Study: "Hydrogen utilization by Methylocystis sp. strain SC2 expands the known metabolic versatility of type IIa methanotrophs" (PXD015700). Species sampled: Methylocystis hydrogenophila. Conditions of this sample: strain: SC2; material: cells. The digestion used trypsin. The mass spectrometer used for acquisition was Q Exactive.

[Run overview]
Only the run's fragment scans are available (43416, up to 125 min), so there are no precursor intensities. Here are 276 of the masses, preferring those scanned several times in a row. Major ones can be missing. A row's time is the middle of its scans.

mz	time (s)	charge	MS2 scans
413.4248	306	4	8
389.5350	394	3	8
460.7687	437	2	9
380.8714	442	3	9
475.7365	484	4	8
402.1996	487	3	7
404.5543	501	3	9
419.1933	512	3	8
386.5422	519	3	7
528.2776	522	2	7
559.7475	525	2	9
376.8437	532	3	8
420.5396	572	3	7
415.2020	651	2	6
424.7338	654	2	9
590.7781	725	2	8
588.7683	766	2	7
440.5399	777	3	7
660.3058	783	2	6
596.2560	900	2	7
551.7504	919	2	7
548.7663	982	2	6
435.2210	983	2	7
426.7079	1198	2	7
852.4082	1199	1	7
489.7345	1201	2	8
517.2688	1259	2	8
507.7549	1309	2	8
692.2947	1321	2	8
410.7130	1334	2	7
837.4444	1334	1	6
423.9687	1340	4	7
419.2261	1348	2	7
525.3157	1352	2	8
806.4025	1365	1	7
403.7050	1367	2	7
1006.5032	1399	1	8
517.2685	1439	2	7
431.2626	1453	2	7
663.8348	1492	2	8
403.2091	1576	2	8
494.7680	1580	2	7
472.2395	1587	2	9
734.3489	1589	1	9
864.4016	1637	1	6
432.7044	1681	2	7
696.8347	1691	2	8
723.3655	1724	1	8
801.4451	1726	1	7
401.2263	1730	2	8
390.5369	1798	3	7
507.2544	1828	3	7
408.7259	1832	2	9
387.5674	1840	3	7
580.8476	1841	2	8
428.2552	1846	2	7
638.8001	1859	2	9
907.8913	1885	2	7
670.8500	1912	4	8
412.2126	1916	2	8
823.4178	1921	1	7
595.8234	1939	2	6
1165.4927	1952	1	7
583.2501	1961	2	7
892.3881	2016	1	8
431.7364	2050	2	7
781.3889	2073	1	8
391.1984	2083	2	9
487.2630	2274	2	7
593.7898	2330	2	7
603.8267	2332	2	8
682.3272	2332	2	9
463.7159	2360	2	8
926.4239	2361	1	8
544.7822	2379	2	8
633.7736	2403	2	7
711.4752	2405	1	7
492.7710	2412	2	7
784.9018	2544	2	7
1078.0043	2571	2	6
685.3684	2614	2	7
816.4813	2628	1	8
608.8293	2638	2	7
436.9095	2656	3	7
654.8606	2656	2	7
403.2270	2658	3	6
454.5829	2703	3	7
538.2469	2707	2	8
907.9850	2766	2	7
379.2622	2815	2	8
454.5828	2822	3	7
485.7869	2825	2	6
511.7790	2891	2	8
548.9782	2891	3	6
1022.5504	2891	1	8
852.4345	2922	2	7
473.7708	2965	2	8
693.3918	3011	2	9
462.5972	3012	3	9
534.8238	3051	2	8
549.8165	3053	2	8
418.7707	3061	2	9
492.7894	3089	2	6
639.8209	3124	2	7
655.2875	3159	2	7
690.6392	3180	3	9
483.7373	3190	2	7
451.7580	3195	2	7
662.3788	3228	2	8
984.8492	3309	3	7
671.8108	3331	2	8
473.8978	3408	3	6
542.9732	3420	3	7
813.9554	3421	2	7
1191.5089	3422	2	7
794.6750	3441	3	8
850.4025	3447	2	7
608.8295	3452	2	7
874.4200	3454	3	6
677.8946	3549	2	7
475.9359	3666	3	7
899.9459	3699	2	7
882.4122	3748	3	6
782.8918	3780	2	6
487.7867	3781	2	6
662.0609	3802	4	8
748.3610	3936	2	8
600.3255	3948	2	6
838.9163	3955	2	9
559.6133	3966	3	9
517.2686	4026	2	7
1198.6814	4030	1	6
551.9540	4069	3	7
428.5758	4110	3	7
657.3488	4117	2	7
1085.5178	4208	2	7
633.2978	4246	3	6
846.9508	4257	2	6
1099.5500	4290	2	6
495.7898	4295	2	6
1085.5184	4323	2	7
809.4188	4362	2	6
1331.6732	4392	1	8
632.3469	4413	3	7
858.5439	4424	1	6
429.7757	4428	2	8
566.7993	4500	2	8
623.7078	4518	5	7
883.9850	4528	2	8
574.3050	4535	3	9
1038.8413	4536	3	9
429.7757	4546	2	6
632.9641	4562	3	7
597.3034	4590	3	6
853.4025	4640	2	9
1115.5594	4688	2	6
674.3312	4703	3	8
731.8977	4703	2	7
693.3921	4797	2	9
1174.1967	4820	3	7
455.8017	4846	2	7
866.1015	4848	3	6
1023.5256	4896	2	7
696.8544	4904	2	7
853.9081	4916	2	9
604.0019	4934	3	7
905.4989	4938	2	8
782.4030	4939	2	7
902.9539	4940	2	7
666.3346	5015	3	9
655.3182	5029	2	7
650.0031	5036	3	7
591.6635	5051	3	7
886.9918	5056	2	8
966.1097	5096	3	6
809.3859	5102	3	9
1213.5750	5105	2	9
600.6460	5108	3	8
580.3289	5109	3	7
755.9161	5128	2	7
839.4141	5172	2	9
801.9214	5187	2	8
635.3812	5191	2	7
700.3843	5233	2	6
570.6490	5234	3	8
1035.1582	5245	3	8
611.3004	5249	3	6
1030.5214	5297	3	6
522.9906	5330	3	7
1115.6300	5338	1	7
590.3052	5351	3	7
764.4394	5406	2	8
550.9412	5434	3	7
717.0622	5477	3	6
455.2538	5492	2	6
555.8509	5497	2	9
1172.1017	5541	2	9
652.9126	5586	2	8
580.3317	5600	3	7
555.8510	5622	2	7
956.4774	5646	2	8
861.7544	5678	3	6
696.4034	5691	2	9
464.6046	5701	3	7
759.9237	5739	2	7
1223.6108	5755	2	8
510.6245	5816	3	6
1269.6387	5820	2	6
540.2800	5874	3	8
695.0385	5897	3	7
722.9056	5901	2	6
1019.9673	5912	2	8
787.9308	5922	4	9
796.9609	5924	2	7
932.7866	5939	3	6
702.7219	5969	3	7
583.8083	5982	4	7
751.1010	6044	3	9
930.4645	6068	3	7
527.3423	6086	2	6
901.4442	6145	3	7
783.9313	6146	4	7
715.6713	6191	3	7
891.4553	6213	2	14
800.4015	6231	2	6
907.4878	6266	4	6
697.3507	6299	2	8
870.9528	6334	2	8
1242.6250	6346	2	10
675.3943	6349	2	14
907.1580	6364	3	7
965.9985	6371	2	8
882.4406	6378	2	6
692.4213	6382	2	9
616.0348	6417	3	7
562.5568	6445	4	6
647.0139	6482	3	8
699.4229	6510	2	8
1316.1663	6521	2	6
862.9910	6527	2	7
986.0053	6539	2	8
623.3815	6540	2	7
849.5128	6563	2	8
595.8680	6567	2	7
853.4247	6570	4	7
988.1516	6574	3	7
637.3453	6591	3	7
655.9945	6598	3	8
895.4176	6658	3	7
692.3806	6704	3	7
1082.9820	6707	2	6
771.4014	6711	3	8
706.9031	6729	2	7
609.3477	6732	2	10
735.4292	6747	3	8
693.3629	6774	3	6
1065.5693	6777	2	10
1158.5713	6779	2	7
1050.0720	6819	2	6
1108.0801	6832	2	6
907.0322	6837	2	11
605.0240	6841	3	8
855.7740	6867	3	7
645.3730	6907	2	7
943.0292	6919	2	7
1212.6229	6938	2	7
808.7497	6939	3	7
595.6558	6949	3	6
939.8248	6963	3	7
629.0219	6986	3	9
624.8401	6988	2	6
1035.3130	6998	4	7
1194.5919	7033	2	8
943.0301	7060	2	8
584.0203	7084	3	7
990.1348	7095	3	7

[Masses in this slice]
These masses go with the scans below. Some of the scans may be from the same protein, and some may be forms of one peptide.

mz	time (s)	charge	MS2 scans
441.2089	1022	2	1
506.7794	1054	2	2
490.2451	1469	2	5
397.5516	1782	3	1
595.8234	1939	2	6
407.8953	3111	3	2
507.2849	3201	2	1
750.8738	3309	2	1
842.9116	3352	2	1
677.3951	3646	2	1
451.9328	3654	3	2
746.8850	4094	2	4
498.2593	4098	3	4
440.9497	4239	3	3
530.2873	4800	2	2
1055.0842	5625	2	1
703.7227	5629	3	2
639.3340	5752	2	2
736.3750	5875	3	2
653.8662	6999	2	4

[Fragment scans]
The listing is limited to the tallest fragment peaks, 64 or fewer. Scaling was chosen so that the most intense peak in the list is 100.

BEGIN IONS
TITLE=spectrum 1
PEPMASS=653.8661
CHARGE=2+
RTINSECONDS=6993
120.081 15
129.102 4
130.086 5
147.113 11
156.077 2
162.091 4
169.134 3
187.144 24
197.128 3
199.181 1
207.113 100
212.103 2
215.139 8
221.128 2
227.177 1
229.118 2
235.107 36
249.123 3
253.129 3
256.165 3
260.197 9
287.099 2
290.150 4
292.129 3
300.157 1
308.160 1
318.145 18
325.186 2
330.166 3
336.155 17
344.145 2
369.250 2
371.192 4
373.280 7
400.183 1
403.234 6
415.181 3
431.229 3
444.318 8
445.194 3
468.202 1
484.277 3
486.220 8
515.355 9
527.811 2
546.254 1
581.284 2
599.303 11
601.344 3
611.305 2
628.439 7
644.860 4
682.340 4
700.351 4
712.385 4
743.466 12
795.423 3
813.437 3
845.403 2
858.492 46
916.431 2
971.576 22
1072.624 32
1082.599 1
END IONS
Putative peptide: SFTLDDLAALIK
Confidence: 0.99
Other contenders: none in contention
Ion assignments: 120.081 F immonium | 129.102 y1-H2O+ | 130.086 y1-NH3+ | 147.113 y1+ | 187.144 int TL-CO | 197.128 int TL-H2O | 199.181 int LI-CO | 207.113 a2+ | 215.139 int TL | 221.128 int FT-CO | 227.177 int LI | 229.118 int LD | 235.107 b2+ | 249.123 int FT | 256.165 int LAA | 260.197 y2+ | 300.157 int DLA | 308.160 a3+ | 318.145 b3-H2O+ | 330.166 int TLD | 336.155 b3+ | 344.145 int LDD | 369.250 int LAAL | 371.192 int DLAA | 373.280 y3+ | 415.181 int DDLA | 431.229 b4-H2O+ | 444.318 y4+ | 445.194 int TLDD | 515.355 y5+ | 527.811 y10-H2O++ | 546.254 b5-H2O+ | 601.344 y11-H2O++ | 628.439 y6+ | 644.860 precursor-H2O++ | 743.466 y7+ | 845.403 b8-H2O+ | 858.492 y8+ | 971.576 y9+ | 1072.624 y10+

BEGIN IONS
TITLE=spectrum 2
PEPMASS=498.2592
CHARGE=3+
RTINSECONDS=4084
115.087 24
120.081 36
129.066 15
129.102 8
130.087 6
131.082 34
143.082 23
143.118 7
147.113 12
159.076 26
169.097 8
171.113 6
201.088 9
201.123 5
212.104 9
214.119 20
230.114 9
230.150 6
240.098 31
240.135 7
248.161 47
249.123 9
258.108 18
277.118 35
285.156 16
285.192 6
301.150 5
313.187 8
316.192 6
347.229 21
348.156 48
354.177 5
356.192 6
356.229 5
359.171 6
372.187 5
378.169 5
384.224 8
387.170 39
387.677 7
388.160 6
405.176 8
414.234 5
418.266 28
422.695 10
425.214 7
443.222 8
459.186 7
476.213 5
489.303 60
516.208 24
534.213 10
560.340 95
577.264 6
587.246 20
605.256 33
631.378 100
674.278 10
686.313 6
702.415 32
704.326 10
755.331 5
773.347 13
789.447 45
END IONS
Putative peptide: EQFEAVSAAAAAVTK
Confidence: 0.99
Other contenders: none in contention
Ion assignments: 115.087 int AA-CO | 120.081 F immonium | 129.102 y1-H2O+ | 130.087 y1-NH3+ | 131.082 int SA-CO | 143.082 int AA | 143.118 int AV-CO | 147.113 y1+ | 159.076 int SA | 171.113 int AV | 201.088 int EA | 201.123 y4-NH3++ | 214.119 int AAA | 230.114 a2+ | 230.150 y2-H2O+ | 240.098 b2-H2O+ | 248.161 y2+ | 249.123 int FE-CO | 258.108 b2+ | 277.118 int FE | 285.156 int AAAA | 301.150 int SAAA | 313.187 int AAAV | 316.192 y7++ | 347.229 y3+ | 348.156 int FEA | 387.170 b3-H2O+ | 405.176 b3+ | 418.266 y4+ | 476.213 int QFEA | 489.303 y5+ | 516.208 b4-H2O+ | 534.213 b4+ | 560.340 y6+ | 577.264 a5+ | 587.246 b5-H2O+ | 605.256 b5+ | 631.378 y7+ | 686.313 b6-H2O+ | 702.415 y8+ | 704.326 b6+ | 773.347 b7-H2O+ | 789.447 y9+

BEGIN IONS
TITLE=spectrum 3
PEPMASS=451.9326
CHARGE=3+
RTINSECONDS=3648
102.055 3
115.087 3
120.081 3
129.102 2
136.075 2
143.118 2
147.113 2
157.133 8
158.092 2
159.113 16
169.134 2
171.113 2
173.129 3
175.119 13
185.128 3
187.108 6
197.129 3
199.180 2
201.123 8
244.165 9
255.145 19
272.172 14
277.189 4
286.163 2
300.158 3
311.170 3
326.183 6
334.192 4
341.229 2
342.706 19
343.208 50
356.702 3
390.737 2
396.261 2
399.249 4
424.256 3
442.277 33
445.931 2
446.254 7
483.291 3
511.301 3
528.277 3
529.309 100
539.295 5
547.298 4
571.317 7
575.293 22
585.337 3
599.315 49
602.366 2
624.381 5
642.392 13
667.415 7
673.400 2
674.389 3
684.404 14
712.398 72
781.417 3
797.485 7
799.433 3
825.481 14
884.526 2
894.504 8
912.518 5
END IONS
Putative peptide: ALREELLSVAPR
Confidence: 0.99
Other contenders: none in contention
Ion assignments: 102.055 E immonium | 143.118 int VA-CO | 157.133 a2+ | 158.092 y1-NH3+ | 159.113 int SV-CO | 171.113 int VA | 173.129 int LS-CO | 175.119 y1+ | 185.128 b2+ | 187.108 int SV | 201.123 int LS | 255.145 y2-NH3+ | 272.172 y2+ | 300.158 b5++ | 326.183 y3-NH3+ | 341.229 b3+ | 343.208 y3+ | 356.702 b6++ | 442.277 y4+ | 445.931 precursor-H2O+++ | 446.254 precursor-NH3+++ | 511.301 y5-H2O+ | 528.277 int LREE | 529.309 y5+ | 571.317 a5+ | 585.337 y10++ | 599.315 b5+ | 624.381 y6-H2O+ | 642.392 y6+ | 684.404 a6+ | 712.398 b6+ | 797.485 a7+ | 825.481 b7+ | 884.526 y8+ | 894.504 b8-H2O+ | 912.518 b8+

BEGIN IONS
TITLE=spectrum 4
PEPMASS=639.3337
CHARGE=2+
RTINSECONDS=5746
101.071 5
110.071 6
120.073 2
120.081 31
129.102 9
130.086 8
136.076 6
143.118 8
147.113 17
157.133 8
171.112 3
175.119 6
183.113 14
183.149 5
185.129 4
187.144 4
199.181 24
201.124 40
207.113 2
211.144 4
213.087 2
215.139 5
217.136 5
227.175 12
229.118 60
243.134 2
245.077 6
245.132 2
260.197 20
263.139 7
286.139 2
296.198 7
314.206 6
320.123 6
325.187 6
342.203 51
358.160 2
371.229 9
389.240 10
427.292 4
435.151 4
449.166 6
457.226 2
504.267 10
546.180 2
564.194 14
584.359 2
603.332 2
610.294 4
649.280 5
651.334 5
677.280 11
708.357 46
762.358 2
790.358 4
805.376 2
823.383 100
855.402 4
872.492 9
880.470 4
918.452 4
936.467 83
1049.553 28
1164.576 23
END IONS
Putative peptide: LDILDGFDEIK
Confidence: 0.99
Other contenders: none in contention
Ion assignments: 120.081 F immonium | 129.102 y1-H2O+ | 130.086 y1-NH3+ | 147.113 y1+ | 199.181 int IL-CO | 201.124 a2+ | 215.139 int EI-CO | 227.175 int IL | 229.118 b2+ | 243.134 int EI | 245.077 int DE | 260.197 y2+ | 286.139 int LDG | 314.206 a3+ | 320.123 int DGF | 342.203 b3+ | 358.160 int DEI | 371.229 y3-H2O+ | 389.240 y3+ | 435.151 int DGFD | 449.166 int GFDE | 457.226 int DILD | 504.267 y4+ | 651.334 y5+ | 708.357 y6+ | 805.376 y7-H2O+ | 823.383 y7+ | 918.452 y8-H2O+ | 936.467 y8+ | 1049.553 y9+ | 1164.576 y10+

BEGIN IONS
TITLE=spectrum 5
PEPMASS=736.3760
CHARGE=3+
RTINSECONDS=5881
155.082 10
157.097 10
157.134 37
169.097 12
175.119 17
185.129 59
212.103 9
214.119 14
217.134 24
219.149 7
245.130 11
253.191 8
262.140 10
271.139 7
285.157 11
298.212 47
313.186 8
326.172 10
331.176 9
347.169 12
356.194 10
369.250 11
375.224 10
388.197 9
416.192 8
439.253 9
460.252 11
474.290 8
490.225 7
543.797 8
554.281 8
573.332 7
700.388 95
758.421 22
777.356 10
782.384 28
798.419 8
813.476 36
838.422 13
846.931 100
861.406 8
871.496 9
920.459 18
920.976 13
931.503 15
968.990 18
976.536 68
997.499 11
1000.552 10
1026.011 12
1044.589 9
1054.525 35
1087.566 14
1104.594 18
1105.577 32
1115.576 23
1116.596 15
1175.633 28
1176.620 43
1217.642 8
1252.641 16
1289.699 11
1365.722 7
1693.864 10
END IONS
Putative peptide: VGGGPFPTELHDEIGQLIGDR
Confidence: 0.99
Other contenders: none in contention
Ion assignments: 157.097 b2+ | 175.119 y1+ | 212.103 int GGP | 214.119 b3+ | 271.139 b4+ | 347.169 y3+ | 460.252 y4+ | 573.332 y5+ | 758.421 y7+ | 798.419 y14++ | 838.422 y15-NH3++ | 846.931 y15++ | 871.496 y8+ | 920.459 y16++ | 968.990 y17++ | 997.499 y18++ | 1000.552 y9+ | 1026.011 y19++ | 1054.525 y20++ | 1115.576 y10+ | 1252.641 y11+ | 1365.722 y12+

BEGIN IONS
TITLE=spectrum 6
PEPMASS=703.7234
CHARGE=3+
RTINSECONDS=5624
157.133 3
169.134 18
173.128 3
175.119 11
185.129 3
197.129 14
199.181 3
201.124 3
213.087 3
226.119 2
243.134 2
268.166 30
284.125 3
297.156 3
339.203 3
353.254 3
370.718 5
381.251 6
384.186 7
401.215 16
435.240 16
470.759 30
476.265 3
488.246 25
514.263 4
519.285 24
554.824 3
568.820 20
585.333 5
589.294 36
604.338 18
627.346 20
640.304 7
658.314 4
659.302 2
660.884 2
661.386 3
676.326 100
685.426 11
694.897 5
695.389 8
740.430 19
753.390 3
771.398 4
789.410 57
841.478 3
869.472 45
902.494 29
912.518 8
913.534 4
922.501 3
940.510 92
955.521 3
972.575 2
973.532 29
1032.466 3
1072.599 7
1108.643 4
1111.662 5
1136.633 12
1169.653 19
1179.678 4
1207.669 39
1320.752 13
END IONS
Putative peptide: RVEELIEAPVALLSTSPER
Confidence: 0.99
Other contenders: none in contention
Ion assignments: 157.133 int AL-CO | 169.134 int PV-CO | 173.128 int LS-CO | 175.119 y1+ | 185.129 int AL | 197.129 int PV | 201.124 int LS | 243.134 int EL | 268.166 int APV | 339.203 int APVA | 370.718 b6++ | 381.251 int PVAL | 384.186 y3-NH3+ | 401.215 y3+ | 435.240 b7++ | 470.759 b8++ | 488.246 y4+ | 514.263 b4+ | 519.285 b9++ | 568.820 b10++ | 585.333 y11++ | 589.294 y5+ | 604.338 b11++ | 627.346 b5+ | 658.314 y6-H2O+ | 659.302 y6-NH3+ | 660.884 b12++ | 661.386 b12++ isotope | 676.326 y6+ | 740.430 b6+ | 771.398 y7-H2O+ | 789.410 y7+ | 841.478 a7+ | 869.472 b7+ | 902.494 y8+ | 912.518 a8+ | 922.501 b8-H2O+ | 940.510 b8+ | 955.521 y9-H2O+ | 973.532 y9+ | 1072.599 y10+ | 1108.643 a10+ | 1136.633 b10+ | 1169.653 y11+ | 1179.678 a11+ | 1207.669 b11+ | 1320.752 b12+

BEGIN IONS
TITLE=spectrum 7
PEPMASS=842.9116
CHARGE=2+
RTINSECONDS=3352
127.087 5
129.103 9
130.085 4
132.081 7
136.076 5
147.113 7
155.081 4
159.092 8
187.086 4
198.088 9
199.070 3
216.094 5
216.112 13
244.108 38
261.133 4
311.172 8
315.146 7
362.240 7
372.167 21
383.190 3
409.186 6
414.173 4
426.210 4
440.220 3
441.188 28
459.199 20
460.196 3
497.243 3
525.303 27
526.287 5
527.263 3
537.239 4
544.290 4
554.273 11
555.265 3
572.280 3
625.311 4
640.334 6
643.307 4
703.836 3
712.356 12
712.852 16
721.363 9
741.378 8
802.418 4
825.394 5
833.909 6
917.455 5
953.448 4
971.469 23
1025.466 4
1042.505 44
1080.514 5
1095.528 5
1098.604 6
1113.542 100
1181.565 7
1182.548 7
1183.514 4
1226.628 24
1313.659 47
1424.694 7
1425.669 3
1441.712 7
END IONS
Putative peptide: GWQSIAAETTDYSKK
Confidence: 0.99
Other contenders: none in contention
Ion assignments: 129.103 y1-H2O+ | 130.085 y1-NH3+ | 136.076 Y immonium | 147.113 y1+ | 159.092 W immonium | 216.112 a2+ | 244.108 b2+ | 315.146 int WQ | 362.240 y3+ | 372.167 b3+ | 441.188 b4-H2O+ | 459.199 b4+ | 525.303 y4+ | 544.290 a5+ | 554.273 b5-H2O+ | 572.280 b5+ | 625.311 b6-H2O+ | 640.334 y5+ | 712.356 y13-H2O++ | 712.852 y13-NH3++ | 721.363 y13++ | 741.378 y6+ | 825.394 b8-H2O+ | 833.909 precursor-H2O++ | 971.469 y8+ | 1042.505 y9+ | 1095.528 y10-H2O+ | 1113.542 y10+ | 1226.628 y11+ | 1313.659 y12+ | 1424.694 y13-NH3+ | 1441.712 y13+

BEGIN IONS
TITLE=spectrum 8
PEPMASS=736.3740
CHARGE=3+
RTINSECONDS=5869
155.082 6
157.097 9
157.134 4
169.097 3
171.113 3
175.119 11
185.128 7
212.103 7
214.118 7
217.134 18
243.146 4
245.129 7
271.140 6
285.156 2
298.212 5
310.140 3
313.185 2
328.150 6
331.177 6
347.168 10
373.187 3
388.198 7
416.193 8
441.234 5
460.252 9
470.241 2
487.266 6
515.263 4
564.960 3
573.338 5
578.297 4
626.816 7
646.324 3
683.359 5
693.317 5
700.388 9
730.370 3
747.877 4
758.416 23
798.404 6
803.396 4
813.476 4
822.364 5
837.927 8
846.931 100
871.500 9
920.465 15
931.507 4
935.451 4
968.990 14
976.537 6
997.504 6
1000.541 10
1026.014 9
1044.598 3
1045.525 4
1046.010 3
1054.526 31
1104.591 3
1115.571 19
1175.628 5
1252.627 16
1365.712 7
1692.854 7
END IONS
Same precursor as scan 5 and at about the same time. Recurring here: scan 5's y12+, y14++, y15++, y16++, y17++, y18++, y19++ and y20++.
Putative peptide: VGGGPFPTELHDEIGQLIGDR
Confidence: 0.99
Other contenders: none in contention
Ion assignments: 155.082 int GP | 157.097 b2+ | 171.113 int IG | 175.119 y1+ | 212.103 int GGP | 214.118 b3+ | 217.134 int PF-CO | 243.146 a4+ | 245.129 int PF | 271.140 b4+ | 310.140 int PTE-H2O | 328.150 int PTE | 347.168 y3+ | 441.234 int PTEL | 460.252 y4+ | 487.266 a6+ | 515.263 b6+ | 573.338 y5+ | 578.297 int PTELH | 626.816 y11++ | 683.359 y12++ | 693.317 int PTELHD | 730.370 precursor-H2O+++ | 747.877 y13++ | 758.416 y7+ | 798.404 y14++ | 837.927 y15-H2O++ | 846.931 y15++ | 871.500 y8+ | 920.465 y16++ | 968.990 y17++ | 997.504 y18++ | 1000.541 y9+ | 1026.014 y19++ | 1045.525 y20-H2O++ | 1046.010 y20-NH3++ | 1054.526 y20++ | 1115.571 y10+ | 1252.627 y11+ | 1365.712 y12+ | 1692.854 y15+

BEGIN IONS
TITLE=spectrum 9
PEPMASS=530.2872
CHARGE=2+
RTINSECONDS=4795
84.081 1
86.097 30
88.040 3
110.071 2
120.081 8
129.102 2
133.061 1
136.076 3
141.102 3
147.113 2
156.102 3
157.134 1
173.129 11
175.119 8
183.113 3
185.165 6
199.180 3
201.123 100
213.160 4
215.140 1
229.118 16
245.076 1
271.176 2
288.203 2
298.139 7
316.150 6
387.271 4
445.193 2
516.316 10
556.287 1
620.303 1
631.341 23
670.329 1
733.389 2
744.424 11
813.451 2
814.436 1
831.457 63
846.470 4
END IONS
Putative peptide: unknown

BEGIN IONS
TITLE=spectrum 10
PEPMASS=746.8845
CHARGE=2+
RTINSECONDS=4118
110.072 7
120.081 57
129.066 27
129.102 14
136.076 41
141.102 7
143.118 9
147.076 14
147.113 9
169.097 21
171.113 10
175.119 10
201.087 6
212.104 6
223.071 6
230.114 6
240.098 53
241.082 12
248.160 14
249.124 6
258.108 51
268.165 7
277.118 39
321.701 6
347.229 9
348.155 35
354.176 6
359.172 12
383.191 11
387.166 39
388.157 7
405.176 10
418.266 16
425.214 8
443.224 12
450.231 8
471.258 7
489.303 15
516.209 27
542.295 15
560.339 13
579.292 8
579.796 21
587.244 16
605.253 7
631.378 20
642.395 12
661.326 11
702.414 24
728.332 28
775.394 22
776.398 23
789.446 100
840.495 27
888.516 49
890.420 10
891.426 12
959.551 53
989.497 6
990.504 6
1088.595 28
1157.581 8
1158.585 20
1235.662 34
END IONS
The same neutral mass as scan 2, in a different charge state. Recurring here: that scan's y2+, y3+, y4+, y5+, y6+, y7+, y8+ and y9+.
Putative peptide: EQFEAVSAAAAAVTK
Confidence: 0.99
Other contenders: none in contention
Ion assignments: 120.081 F immonium | 129.102 y1-H2O+ | 147.113 y1+ | 201.087 int EA | 230.114 a2+ | 240.098 b2-H2O+ | 241.082 b2-NH3+ | 248.160 y2+ | 249.124 int FE-CO | 258.108 b2+ | 277.118 int FE | 347.229 y3+ | 348.155 int FEA | 387.166 b3-H2O+ | 405.176 b3+ | 418.266 y4+ | 489.303 y5+ | 516.209 b4-H2O+ | 560.339 y6+ | 587.244 b5-H2O+ | 605.253 b5+ | 631.378 y7+ | 702.414 y8+ | 789.446 y9+ | 888.516 y10+ | 959.551 y11+ | 1088.595 y12+ | 1235.662 y13+
Further peaks fit a co-eluting peptide: GIYPAVDPLDSTSR, charge 2, m/z 745.88; its peaks: 171.113 b2+ | 175.119 y1+ | 450.231 y4+ | 775.394 y7+ | 890.420 y8+ | 989.497 y9+ | 1157.581 y11+

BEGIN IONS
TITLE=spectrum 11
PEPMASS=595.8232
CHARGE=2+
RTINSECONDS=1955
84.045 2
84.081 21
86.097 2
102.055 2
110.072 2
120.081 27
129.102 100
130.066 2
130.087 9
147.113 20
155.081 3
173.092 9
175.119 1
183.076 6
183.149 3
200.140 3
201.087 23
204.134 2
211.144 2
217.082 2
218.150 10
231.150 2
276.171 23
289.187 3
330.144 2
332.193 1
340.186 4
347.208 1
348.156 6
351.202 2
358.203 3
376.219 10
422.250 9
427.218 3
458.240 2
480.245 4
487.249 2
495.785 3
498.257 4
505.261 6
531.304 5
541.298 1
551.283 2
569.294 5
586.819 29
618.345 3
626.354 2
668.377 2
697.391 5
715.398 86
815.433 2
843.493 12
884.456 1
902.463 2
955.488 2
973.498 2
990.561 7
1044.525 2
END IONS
Putative peptide: EAFKPIESAAK
Confidence: 0.99
Other contenders: none in contention
Ion assignments: 84.045 E-H2O immonium | 84.081 K-NH3 immonium | 86.097 L/I immonium | 102.055 a1+ | 120.081 F immonium | 129.102 y1-H2O+ | 130.087 y1-NH3+ | 147.113 y1+ | 173.092 a2+ | 183.076 b2-H2O+ | 183.149 int PI-CO | 200.140 y2-H2O+ | 201.087 b2+ | 211.144 int PI | 217.082 int ES | 218.150 y2+ | 276.171 int FK | 289.187 y3+ | 330.144 b3-H2O+ | 340.186 int PIE | 347.208 int AFK | 348.156 b3+ | 358.203 y7++ | 376.219 y4+ | 422.250 y8++ | 427.218 int PIES | 458.240 b4-H2O+ | 487.249 b9++ | 495.785 y9++ | 498.257 int PIESA | 505.261 y5+ | 531.304 y10++ | 569.294 int PIESAA | 586.819 precursor-H2O++ | 618.345 y6+ | 668.377 b6-H2O+ | 697.391 y7-H2O+ | 715.398 y7+ | 815.433 b7+ | 843.493 y8+ | 884.456 b8-H2O+ | 902.463 b8+ | 955.488 b9-H2O+ | 973.498 b9+ | 990.561 y9+

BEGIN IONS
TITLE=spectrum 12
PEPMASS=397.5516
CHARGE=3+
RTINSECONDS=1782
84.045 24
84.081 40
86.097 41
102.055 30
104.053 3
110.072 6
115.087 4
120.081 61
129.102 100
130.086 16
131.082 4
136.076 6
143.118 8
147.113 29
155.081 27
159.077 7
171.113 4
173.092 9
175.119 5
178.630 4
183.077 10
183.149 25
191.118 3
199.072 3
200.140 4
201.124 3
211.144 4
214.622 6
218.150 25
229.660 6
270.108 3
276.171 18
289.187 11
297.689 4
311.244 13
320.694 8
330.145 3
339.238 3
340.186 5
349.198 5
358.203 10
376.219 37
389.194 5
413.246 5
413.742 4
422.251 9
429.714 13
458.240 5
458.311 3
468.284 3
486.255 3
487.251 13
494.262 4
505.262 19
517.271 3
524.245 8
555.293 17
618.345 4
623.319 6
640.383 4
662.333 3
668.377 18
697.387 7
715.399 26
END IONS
Same neutral mass as scan 11, in a different charge state, but 3 min earlier. Recurring here: that scan's y2+, y3+, y4+, y5+, y6+, y7+, y7++ and y8++.
Putative peptide: EAFKPIESAAK
Confidence: 0.99
Other contenders: none in contention
Ion assignments: 84.045 E-H2O immonium | 84.081 K-NH3 immonium | 86.097 L/I immonium | 102.055 a1+ | 120.081 F immonium | 129.102 y1-H2O+ | 130.086 y1-NH3+ | 131.082 int SA-CO | 147.113 y1+ | 159.077 int SA | 173.092 a2+ | 183.077 b2-H2O+ | 183.149 int PI-CO | 200.140 y2-H2O+ | 201.124 y2-NH3+ | 211.144 int PI | 218.150 y2+ | 276.171 int FK | 289.187 y3+ | 330.145 b3-H2O+ | 339.238 int KPI | 340.186 int PIE | 349.198 y7-H2O++ | 358.203 y7++ | 376.219 y4+ | 413.246 y8-H2O++ | 413.742 y8-NH3++ | 422.251 y8++ | 458.240 b4-H2O+ | 468.284 int KPIE | 487.251 b9++ | 505.262 y5+ | 555.293 b5-H2O+ | 618.345 y6+ | 668.377 b6-H2O+ | 697.387 y7-H2O+ | 715.399 y7+

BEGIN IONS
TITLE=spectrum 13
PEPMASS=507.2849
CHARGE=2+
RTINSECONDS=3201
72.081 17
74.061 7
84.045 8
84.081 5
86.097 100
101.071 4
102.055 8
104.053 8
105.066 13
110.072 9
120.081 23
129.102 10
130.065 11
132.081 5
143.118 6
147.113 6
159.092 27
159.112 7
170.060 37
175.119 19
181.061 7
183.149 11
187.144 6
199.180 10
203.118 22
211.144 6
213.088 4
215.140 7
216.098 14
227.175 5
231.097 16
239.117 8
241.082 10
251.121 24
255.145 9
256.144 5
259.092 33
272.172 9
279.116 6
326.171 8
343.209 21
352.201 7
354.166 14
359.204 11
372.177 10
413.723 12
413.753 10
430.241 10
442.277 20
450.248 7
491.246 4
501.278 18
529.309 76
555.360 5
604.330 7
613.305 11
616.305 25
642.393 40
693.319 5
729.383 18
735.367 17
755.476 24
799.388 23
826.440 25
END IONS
Relative to scan 3, this peptide measures about 340.22 Da lighter. Shared peaks include scan 3's y1+, y2+, y3+, y4+, y5+ and y6+. Moved by the same mass: scan 3's b5+ to 259.092 (b2+ here), b6+ to 372.177 (b3+ here).
Putative peptide: EELLSVAPR
Confidence: 0.99
Other contenders: none in contention
Ion assignments: 72.081 V immonium | 84.045 E-H2O immonium | 86.097 L/I immonium | 102.055 a1+ | 175.119 y1+ | 199.180 int LL-CO | 227.175 int LL | 231.097 a2+ | 241.082 b2-H2O+ | 255.145 y2-NH3+ | 259.092 b2+ | 272.172 y2+ | 343.209 y3+ | 354.166 b3-H2O+ | 372.177 b3+ | 442.277 y4+ | 529.309 y5+ | 642.393 y6+ | 755.476 y7+

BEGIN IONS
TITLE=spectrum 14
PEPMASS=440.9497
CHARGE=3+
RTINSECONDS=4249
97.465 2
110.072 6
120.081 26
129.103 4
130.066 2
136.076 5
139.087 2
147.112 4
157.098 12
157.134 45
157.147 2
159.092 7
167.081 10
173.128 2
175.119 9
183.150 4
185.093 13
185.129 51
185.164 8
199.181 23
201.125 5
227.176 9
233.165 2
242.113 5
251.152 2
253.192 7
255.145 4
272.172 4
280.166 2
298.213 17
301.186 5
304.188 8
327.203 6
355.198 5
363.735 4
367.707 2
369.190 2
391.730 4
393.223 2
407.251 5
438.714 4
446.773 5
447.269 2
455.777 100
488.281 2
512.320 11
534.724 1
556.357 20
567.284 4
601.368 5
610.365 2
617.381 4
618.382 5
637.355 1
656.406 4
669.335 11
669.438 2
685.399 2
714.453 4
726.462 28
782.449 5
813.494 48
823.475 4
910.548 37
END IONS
Putative peptide: LALLPSGIVRPGK
Confidence: 0.99
Other contenders: none in contention
Ion assignments: 129.103 y1-H2O+ | 147.112 y1+ | 157.098 int PS-CO | 157.134 a2+ | 167.081 int PS-H2O | 185.093 int PS | 185.129 b2+ | 199.181 int LL-CO | 227.176 int LL | 242.113 int PSG | 298.213 b3+ | 301.186 y3+ | 355.198 int LPSG | 363.735 y7++ | 407.251 y8++ | 446.773 y9-H2O++ | 447.269 y9-NH3++ | 455.777 y9++ | 512.320 y10++ | 556.357 y5+ | 610.365 int PSGIVR | 669.438 y6+ | 726.462 y7+ | 813.494 y8+ | 910.548 y9+

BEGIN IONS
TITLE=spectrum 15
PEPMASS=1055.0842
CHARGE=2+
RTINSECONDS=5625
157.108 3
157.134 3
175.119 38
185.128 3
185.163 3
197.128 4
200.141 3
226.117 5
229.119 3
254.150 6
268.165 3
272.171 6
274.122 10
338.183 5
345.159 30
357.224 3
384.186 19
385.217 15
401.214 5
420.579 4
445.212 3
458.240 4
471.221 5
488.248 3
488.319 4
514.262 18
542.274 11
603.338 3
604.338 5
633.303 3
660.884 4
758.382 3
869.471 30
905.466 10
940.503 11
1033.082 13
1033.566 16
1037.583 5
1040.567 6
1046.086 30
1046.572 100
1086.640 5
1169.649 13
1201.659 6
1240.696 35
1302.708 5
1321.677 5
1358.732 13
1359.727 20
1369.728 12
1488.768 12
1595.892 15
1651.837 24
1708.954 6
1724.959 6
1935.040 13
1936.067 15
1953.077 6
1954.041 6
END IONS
Same neutral mass as scan 6, at another charge and at about the same time. Shared peaks include that scan's b7+, b8+, b11++, b12++, y1+, y3+, y4+ and y11+.
Putative peptide: RVEELIEAPVALLSTSPER
Confidence: 0.99
Other contenders: none in contention
Ion assignments: 157.108 y1-H2O+ | 157.134 int AL-CO | 175.119 y1+ | 185.128 int AL | 197.128 int PV | 229.119 int VE | 268.165 int APV | 357.224 a3+ | 384.186 y3-NH3+ | 385.217 b3+ | 401.214 y3+ | 471.221 y4-NH3+ | 488.248 y4+ | 514.262 b4+ | 604.338 b11++ | 660.884 b12++ | 869.471 b7+ | 940.503 b8+ | 1037.583 b9+ | 1046.086 precursor-H2O++ | 1046.572 precursor-NH3++ | 1169.649 y11+ | 1240.696 y12+ | 1369.728 y13+ | 1595.892 y15+ | 1708.954 b16+ | 1724.959 y16+ | 1935.040 b18+ | 1953.077 y18+

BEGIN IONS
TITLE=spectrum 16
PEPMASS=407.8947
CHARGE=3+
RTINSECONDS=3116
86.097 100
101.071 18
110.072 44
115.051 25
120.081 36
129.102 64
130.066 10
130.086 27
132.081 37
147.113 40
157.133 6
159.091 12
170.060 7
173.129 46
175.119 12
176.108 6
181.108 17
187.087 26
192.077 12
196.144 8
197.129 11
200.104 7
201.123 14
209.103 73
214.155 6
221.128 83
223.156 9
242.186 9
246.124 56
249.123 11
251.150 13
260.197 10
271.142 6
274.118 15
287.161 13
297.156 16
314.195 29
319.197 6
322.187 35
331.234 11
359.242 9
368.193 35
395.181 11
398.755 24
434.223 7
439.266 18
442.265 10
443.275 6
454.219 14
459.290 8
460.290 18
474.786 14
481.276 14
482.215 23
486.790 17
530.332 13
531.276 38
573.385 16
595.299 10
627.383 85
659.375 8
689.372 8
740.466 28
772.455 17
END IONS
Putative peptide: SWAHLPAQAIK
Confidence: 0.99
Other contenders: none in contention
Ion assignments: 86.097 L/I immonium | 101.071 Q immonium | 110.072 H immonium | 129.102 y1-H2O+ | 130.086 y1-NH3+ | 147.113 y1+ | 159.091 W immonium | 242.186 y2-H2O+ | 246.124 a2+ | 260.197 y2+ | 271.142 int AQA | 274.118 b2+ | 297.156 int PAQ | 314.195 y6++ | 322.187 int AHL | 331.234 y3+ | 368.193 int PAQA | 395.181 int WAH | 439.266 y8++ | 442.265 y4-NH3+ | 454.219 a4+ | 459.290 y4+ | 474.786 y9++ | 481.276 int PAQAI | 482.215 b4+ | 530.332 y5+ | 595.299 b5+ | 627.383 y6+ | 740.466 y7+

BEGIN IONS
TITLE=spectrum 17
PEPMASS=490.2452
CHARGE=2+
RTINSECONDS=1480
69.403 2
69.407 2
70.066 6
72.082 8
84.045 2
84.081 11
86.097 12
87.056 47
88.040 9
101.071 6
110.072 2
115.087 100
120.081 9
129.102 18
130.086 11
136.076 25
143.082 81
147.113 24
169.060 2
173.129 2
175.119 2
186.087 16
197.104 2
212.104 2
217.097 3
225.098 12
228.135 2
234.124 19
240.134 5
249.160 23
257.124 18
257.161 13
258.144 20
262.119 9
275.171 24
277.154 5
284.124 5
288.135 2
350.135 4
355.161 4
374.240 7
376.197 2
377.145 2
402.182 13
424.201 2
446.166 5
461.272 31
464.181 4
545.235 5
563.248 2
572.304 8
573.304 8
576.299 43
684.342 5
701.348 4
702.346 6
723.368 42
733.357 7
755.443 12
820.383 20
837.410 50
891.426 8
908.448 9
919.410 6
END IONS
Putative peptide: AANFDSVQK
Confidence: 0.99
Other contenders: none in contention
Ion assignments: 72.082 V immonium | 84.045 Q-NH3 immonium | 84.081 K-NH3 immonium | 87.056 N immonium | 88.040 D immonium | 101.071 Q immonium | 115.087 a2+ | 120.081 F immonium | 129.102 y1-H2O+ | 130.086 y1-NH3+ | 143.082 b2+ | 147.113 y1+ | 186.087 int AN | 228.135 int VQ | 234.124 int NF-CO | 257.124 b3+ | 257.161 y2-H2O+ | 258.144 y2-NH3+ | 262.119 int NF | 275.171 y2+ | 350.135 int FDS | 374.240 y3+ | 377.145 int NFD | 461.272 y4+ | 464.181 int NFDS | 576.299 y5+ | 723.368 y6+ | 820.383 y7-NH3+ | 837.410 y7+ | 891.426 y8-NH3+ | 908.448 y8+

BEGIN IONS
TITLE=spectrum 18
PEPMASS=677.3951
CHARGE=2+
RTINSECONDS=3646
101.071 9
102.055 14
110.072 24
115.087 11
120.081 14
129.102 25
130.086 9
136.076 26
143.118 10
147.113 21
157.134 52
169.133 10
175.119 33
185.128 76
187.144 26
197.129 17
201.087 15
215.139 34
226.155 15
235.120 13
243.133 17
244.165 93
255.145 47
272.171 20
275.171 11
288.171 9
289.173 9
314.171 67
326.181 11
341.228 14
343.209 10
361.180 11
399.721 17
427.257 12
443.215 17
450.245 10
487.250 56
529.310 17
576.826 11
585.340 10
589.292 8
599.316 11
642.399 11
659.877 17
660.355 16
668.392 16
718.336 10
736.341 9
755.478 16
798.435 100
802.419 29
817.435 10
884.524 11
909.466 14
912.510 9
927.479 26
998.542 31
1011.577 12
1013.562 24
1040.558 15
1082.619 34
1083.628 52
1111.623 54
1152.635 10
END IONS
Same neutral mass as scan 3, at another charge and at about the same time. The peaks in common include that scan's b8+, y1+, y2+, y3+, y5+, y6+, y8+ and y10++.
Putative peptide: ALREELLSVAPR
Confidence: 0.99
Other contenders: none in contention
Ion assignments: 102.055 E immonium | 157.134 a2+ | 175.119 y1+ | 185.128 b2+ | 255.145 y2-NH3+ | 272.171 y2+ | 326.181 y3-NH3+ | 341.228 b3+ | 343.209 y3+ | 529.310 y5+ | 576.826 y10-NH3++ | 585.340 y10++ | 599.316 b5+ | 642.399 y6+ | 668.392 precursor-H2O++ | 755.478 y7+ | 884.524 y8+ | 912.510 b8+ | 1011.577 b9+ | 1013.562 y9+ | 1082.619 b10+ | 1152.635 y10-NH3+

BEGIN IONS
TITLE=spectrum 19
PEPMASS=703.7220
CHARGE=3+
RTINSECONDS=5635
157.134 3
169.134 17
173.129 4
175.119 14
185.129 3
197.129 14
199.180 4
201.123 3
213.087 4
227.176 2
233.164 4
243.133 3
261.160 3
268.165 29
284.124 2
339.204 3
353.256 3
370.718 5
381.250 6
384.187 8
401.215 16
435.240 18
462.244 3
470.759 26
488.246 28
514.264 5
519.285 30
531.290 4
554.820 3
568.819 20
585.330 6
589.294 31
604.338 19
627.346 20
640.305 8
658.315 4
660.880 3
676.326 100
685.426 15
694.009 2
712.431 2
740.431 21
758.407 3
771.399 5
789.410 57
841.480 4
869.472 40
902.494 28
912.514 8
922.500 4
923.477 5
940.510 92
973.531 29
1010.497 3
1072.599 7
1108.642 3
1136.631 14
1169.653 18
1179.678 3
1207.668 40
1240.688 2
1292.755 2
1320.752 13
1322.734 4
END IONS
Same precursor as scan 6 and at about the same time. Shared peaks include scan 6's y5+, y6+, y7+, y8+, y9+, y10+, y11+ and y11++.
Putative peptide: RVEELIEAPVALLSTSPER
Confidence: 0.99
Other contenders: none in contention
Ion assignments: 157.134 int AL-CO | 169.134 int PV-CO | 173.129 int LS-CO | 175.119 y1+ | 185.129 int AL | 197.129 int PV | 199.180 int LI-CO | 201.123 int LS | 227.176 int LI | 243.133 int EL | 268.165 int APV | 339.204 int APVA | 370.718 b6++ | 381.250 int PVAL | 384.187 y3-NH3+ | 401.215 y3+ | 435.240 b7++ | 462.244 b8-NH3++ | 470.759 b8++ | 488.246 y4+ | 514.264 b4+ | 519.285 b9++ | 568.819 b10++ | 585.330 y11++ | 589.294 y5+ | 604.338 b11++ | 627.346 b5+ | 658.315 y6-H2O+ | 660.880 b12++ | 676.326 y6+ | 712.431 a6+ | 740.431 b6+ | 771.399 y7-H2O+ | 789.410 y7+ | 841.480 a7+ | 869.472 b7+ | 902.494 y8+ | 912.514 a8+ | 922.500 b8-H2O+ | 923.477 b8-NH3+ | 940.510 b8+ | 973.531 y9+ | 1072.599 y10+ | 1108.642 a10+ | 1136.631 b10+ | 1169.653 y11+ | 1179.678 a11+ | 1207.668 b11+ | 1240.688 y12+ | 1292.755 a12+ | 1320.752 b12+

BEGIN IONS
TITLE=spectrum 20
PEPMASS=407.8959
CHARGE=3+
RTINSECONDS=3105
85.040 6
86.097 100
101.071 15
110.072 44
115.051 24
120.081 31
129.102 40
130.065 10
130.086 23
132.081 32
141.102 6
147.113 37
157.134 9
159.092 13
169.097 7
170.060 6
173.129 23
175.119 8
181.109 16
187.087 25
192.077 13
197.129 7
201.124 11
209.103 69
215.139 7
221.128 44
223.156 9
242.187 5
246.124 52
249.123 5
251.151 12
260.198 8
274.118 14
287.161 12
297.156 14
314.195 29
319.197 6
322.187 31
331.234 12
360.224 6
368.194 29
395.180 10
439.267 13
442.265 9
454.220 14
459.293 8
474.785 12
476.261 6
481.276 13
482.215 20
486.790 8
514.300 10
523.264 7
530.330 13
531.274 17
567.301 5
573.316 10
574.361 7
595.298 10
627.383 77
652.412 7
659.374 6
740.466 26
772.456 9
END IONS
The same precursor as scan 16 and at about the same time. Recurring here: scan 16's y3+, y4+, y5+, y6+, y6++, y7+, y8++ and y9++.
Putative peptide: SWAHLPAQAIK
Confidence: 0.99
Other contenders: none in contention
Ion assignments: 86.097 L/I immonium | 101.071 Q immonium | 110.072 H immonium | 129.102 y1-H2O+ | 130.086 y1-NH3+ | 141.102 int PA-CO | 147.113 y1+ | 159.092 W immonium | 169.097 int PA | 181.109 int AH-CO | 209.103 int AH | 223.156 int HL-CO | 242.187 y2-H2O+ | 246.124 a2+ | 251.151 int HL | 260.198 y2+ | 274.118 b2+ | 297.156 int PAQ | 314.195 y6++ | 322.187 int AHL | 331.234 y3+ | 368.194 int PAQA | 395.180 int WAH | 439.267 y8++ | 442.265 y4-NH3+ | 454.220 a4+ | 459.293 y4+ | 474.785 y9++ | 481.276 int PAQAI | 482.215 b4+ | 530.330 y5+ | 567.301 a5+ | 595.298 b5+ | 627.383 y6+ | 740.466 y7+

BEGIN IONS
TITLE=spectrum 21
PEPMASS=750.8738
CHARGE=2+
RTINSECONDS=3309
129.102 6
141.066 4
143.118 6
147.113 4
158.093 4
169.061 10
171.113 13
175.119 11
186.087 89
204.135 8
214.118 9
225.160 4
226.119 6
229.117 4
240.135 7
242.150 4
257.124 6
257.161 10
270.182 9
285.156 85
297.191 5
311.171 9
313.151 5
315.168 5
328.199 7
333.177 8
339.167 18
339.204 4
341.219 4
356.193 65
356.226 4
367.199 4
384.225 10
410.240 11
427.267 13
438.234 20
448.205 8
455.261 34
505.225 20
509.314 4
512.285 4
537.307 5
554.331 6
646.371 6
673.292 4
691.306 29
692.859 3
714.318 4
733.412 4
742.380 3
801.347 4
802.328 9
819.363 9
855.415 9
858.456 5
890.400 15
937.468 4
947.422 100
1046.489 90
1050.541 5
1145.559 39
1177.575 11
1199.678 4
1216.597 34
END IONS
Putative peptide: ANVAVVGAQWGDEGK
Confidence: 0.99
Other contenders: none in contention
Ion assignments: 129.102 y1-H2O+ | 143.118 int VA-CO | 147.113 y1+ | 158.093 a2+ | 169.061 b2-NH3+ | 171.113 int VA | 186.087 b2+ | 204.135 y2+ | 214.118 int NV | 257.124 int GAQ | 257.161 a3+ | 270.182 int VAV | 285.156 b3+ | 315.168 y3-H2O+ | 328.199 a4+ | 333.177 y3+ | 339.167 b4-NH3+ | 356.193 b4+ | 384.225 int NVAV | 427.267 a5+ | 438.234 b5-NH3+ | 448.205 y4+ | 455.261 b5+ | 505.225 y5+ | 537.307 b6-NH3+ | 554.331 b6+ | 673.292 y6-H2O+ | 691.306 y6+ | 801.347 y7-H2O+ | 819.363 y7+ | 890.400 y8+ | 947.422 y9+ | 1046.489 y10+ | 1145.559 y11+ | 1216.597 y12+

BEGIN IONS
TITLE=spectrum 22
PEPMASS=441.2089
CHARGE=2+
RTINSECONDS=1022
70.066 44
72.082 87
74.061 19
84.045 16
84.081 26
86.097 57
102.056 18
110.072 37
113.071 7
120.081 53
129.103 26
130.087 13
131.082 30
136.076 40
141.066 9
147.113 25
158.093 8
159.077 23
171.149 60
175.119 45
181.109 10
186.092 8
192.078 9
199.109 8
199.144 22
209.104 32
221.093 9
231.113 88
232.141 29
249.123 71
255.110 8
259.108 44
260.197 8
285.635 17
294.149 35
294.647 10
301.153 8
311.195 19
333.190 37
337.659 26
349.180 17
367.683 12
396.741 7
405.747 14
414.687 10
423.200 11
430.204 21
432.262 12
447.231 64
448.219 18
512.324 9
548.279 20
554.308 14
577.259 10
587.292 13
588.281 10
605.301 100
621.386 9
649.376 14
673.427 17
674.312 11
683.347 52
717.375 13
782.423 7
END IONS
Putative peptide: EFGTNTGR
Confidence: 0.99
Other contenders: none in contention
Ion assignments: 74.061 T immonium | 84.045 E-H2O immonium | 102.056 a1+ | 120.081 F immonium | 158.093 y1-NH3+ | 175.119 y1+ | 232.141 y2+ | 249.123 a2+ | 259.108 b2-H2O+ | 294.149 y6-H2O++ | 333.190 y3+ | 367.683 y7-H2O++ | 430.204 y4-NH3+ | 447.231 y4+ | 548.279 y5+ | 587.292 y6-H2O+ | 605.301 y6+

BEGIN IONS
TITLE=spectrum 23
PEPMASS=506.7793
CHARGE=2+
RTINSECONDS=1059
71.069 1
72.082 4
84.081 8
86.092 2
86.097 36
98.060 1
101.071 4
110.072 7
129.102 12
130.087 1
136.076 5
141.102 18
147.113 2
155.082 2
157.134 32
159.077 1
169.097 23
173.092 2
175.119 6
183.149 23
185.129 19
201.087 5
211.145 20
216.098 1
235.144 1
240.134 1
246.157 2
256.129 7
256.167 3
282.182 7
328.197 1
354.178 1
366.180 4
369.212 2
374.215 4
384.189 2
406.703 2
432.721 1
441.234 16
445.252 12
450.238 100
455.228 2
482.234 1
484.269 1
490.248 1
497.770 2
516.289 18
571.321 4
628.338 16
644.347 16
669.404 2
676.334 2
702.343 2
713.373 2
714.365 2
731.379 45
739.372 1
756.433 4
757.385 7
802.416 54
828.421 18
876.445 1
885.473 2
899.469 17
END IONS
Putative peptide: LPASQAAQAR
Confidence: 0.99
Other contenders: none in contention
Ion assignments: 86.097 L/I immonium | 101.071 Q immonium | 141.102 int PA-CO | 159.077 int AS | 169.097 int PA | 175.119 y1+ | 183.149 a2+ | 211.145 b2+ | 216.098 int SQ | 246.157 y2+ | 256.129 int PAS | 282.182 b3+ | 369.212 b4+ | 374.215 y3+ | 384.189 int PASQ | 441.234 y9-H2O++ | 445.252 y4+ | 450.238 y9++ | 455.228 int PASQA | 497.770 precursor-H2O++ | 516.289 y5+ | 644.347 y6+ | 713.373 y7-H2O+ | 731.379 y7+ | 802.416 y8+ | 899.469 y9+

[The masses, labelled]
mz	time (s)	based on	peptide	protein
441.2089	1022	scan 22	EFGTNTGR	purA
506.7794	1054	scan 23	LPASQAAQAR	purA
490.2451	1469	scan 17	AANFDSVQK	Phasin family protein (A0ABX6EFE8)
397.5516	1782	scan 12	EAFKPIESAAK	Phasin family protein (A0ABX6EFE8)
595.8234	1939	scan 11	EAFKPIESAAK	Phasin family protein (A0ABX6EFE8)
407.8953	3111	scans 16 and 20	SWAHLPAQAIK	purA
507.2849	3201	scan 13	EELLSVAPR	purA
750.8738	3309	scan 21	ANVAVVGAQWGDEGK	purA
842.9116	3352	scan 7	GWQSIAAETTDYSKK	Phasin family protein (A0ABX6EFE8)
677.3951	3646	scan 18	ALREELLSVAPR	purA
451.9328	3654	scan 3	ALREELLSVAPR	purA
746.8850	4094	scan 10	EQFEAVSAAAAAVTK	Phasin family protein (A0ABX6EFE8)
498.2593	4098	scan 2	EQFEAVSAAAAAVTK	Phasin family protein (A0ABX6EFE8)
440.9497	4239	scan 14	LALLPSGIVRPGK	purA
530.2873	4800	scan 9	not assigned	-
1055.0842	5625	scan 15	RVEELIEAPVALLSTSPER	purA
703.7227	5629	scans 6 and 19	RVEELIEAPVALLSTSPER	purA
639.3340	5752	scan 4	LDILDGFDEIK	purA
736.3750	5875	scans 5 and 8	VGGGPFPTELHDEIGQLIGDR	purA
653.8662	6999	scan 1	SFTLDDLAALIK	hisE

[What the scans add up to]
- Scans 2, 7, 10, 11, 12 and 17: 4 peptides of Phasin family protein (F7D13_00735, A0ABX6EFE8, Methylocystis rosea). These scans cover residues 2-10, 14-43 and 96-106 of its 112 residues.
- Scans 3, 4, 5, 6, 8, 13, 14, 15, 16, 18, 19, 20, 21, 22 and 23: 10 peptides of Adenylosuccinate synthetase (purA, A0ABX6EM86, Methylocystis rosea). These scans cover residues 2-16, 52-64, 185-196, 273-293, 296-303, 332-342, 357-366, 386-396 and 400-418 of its 430 residues.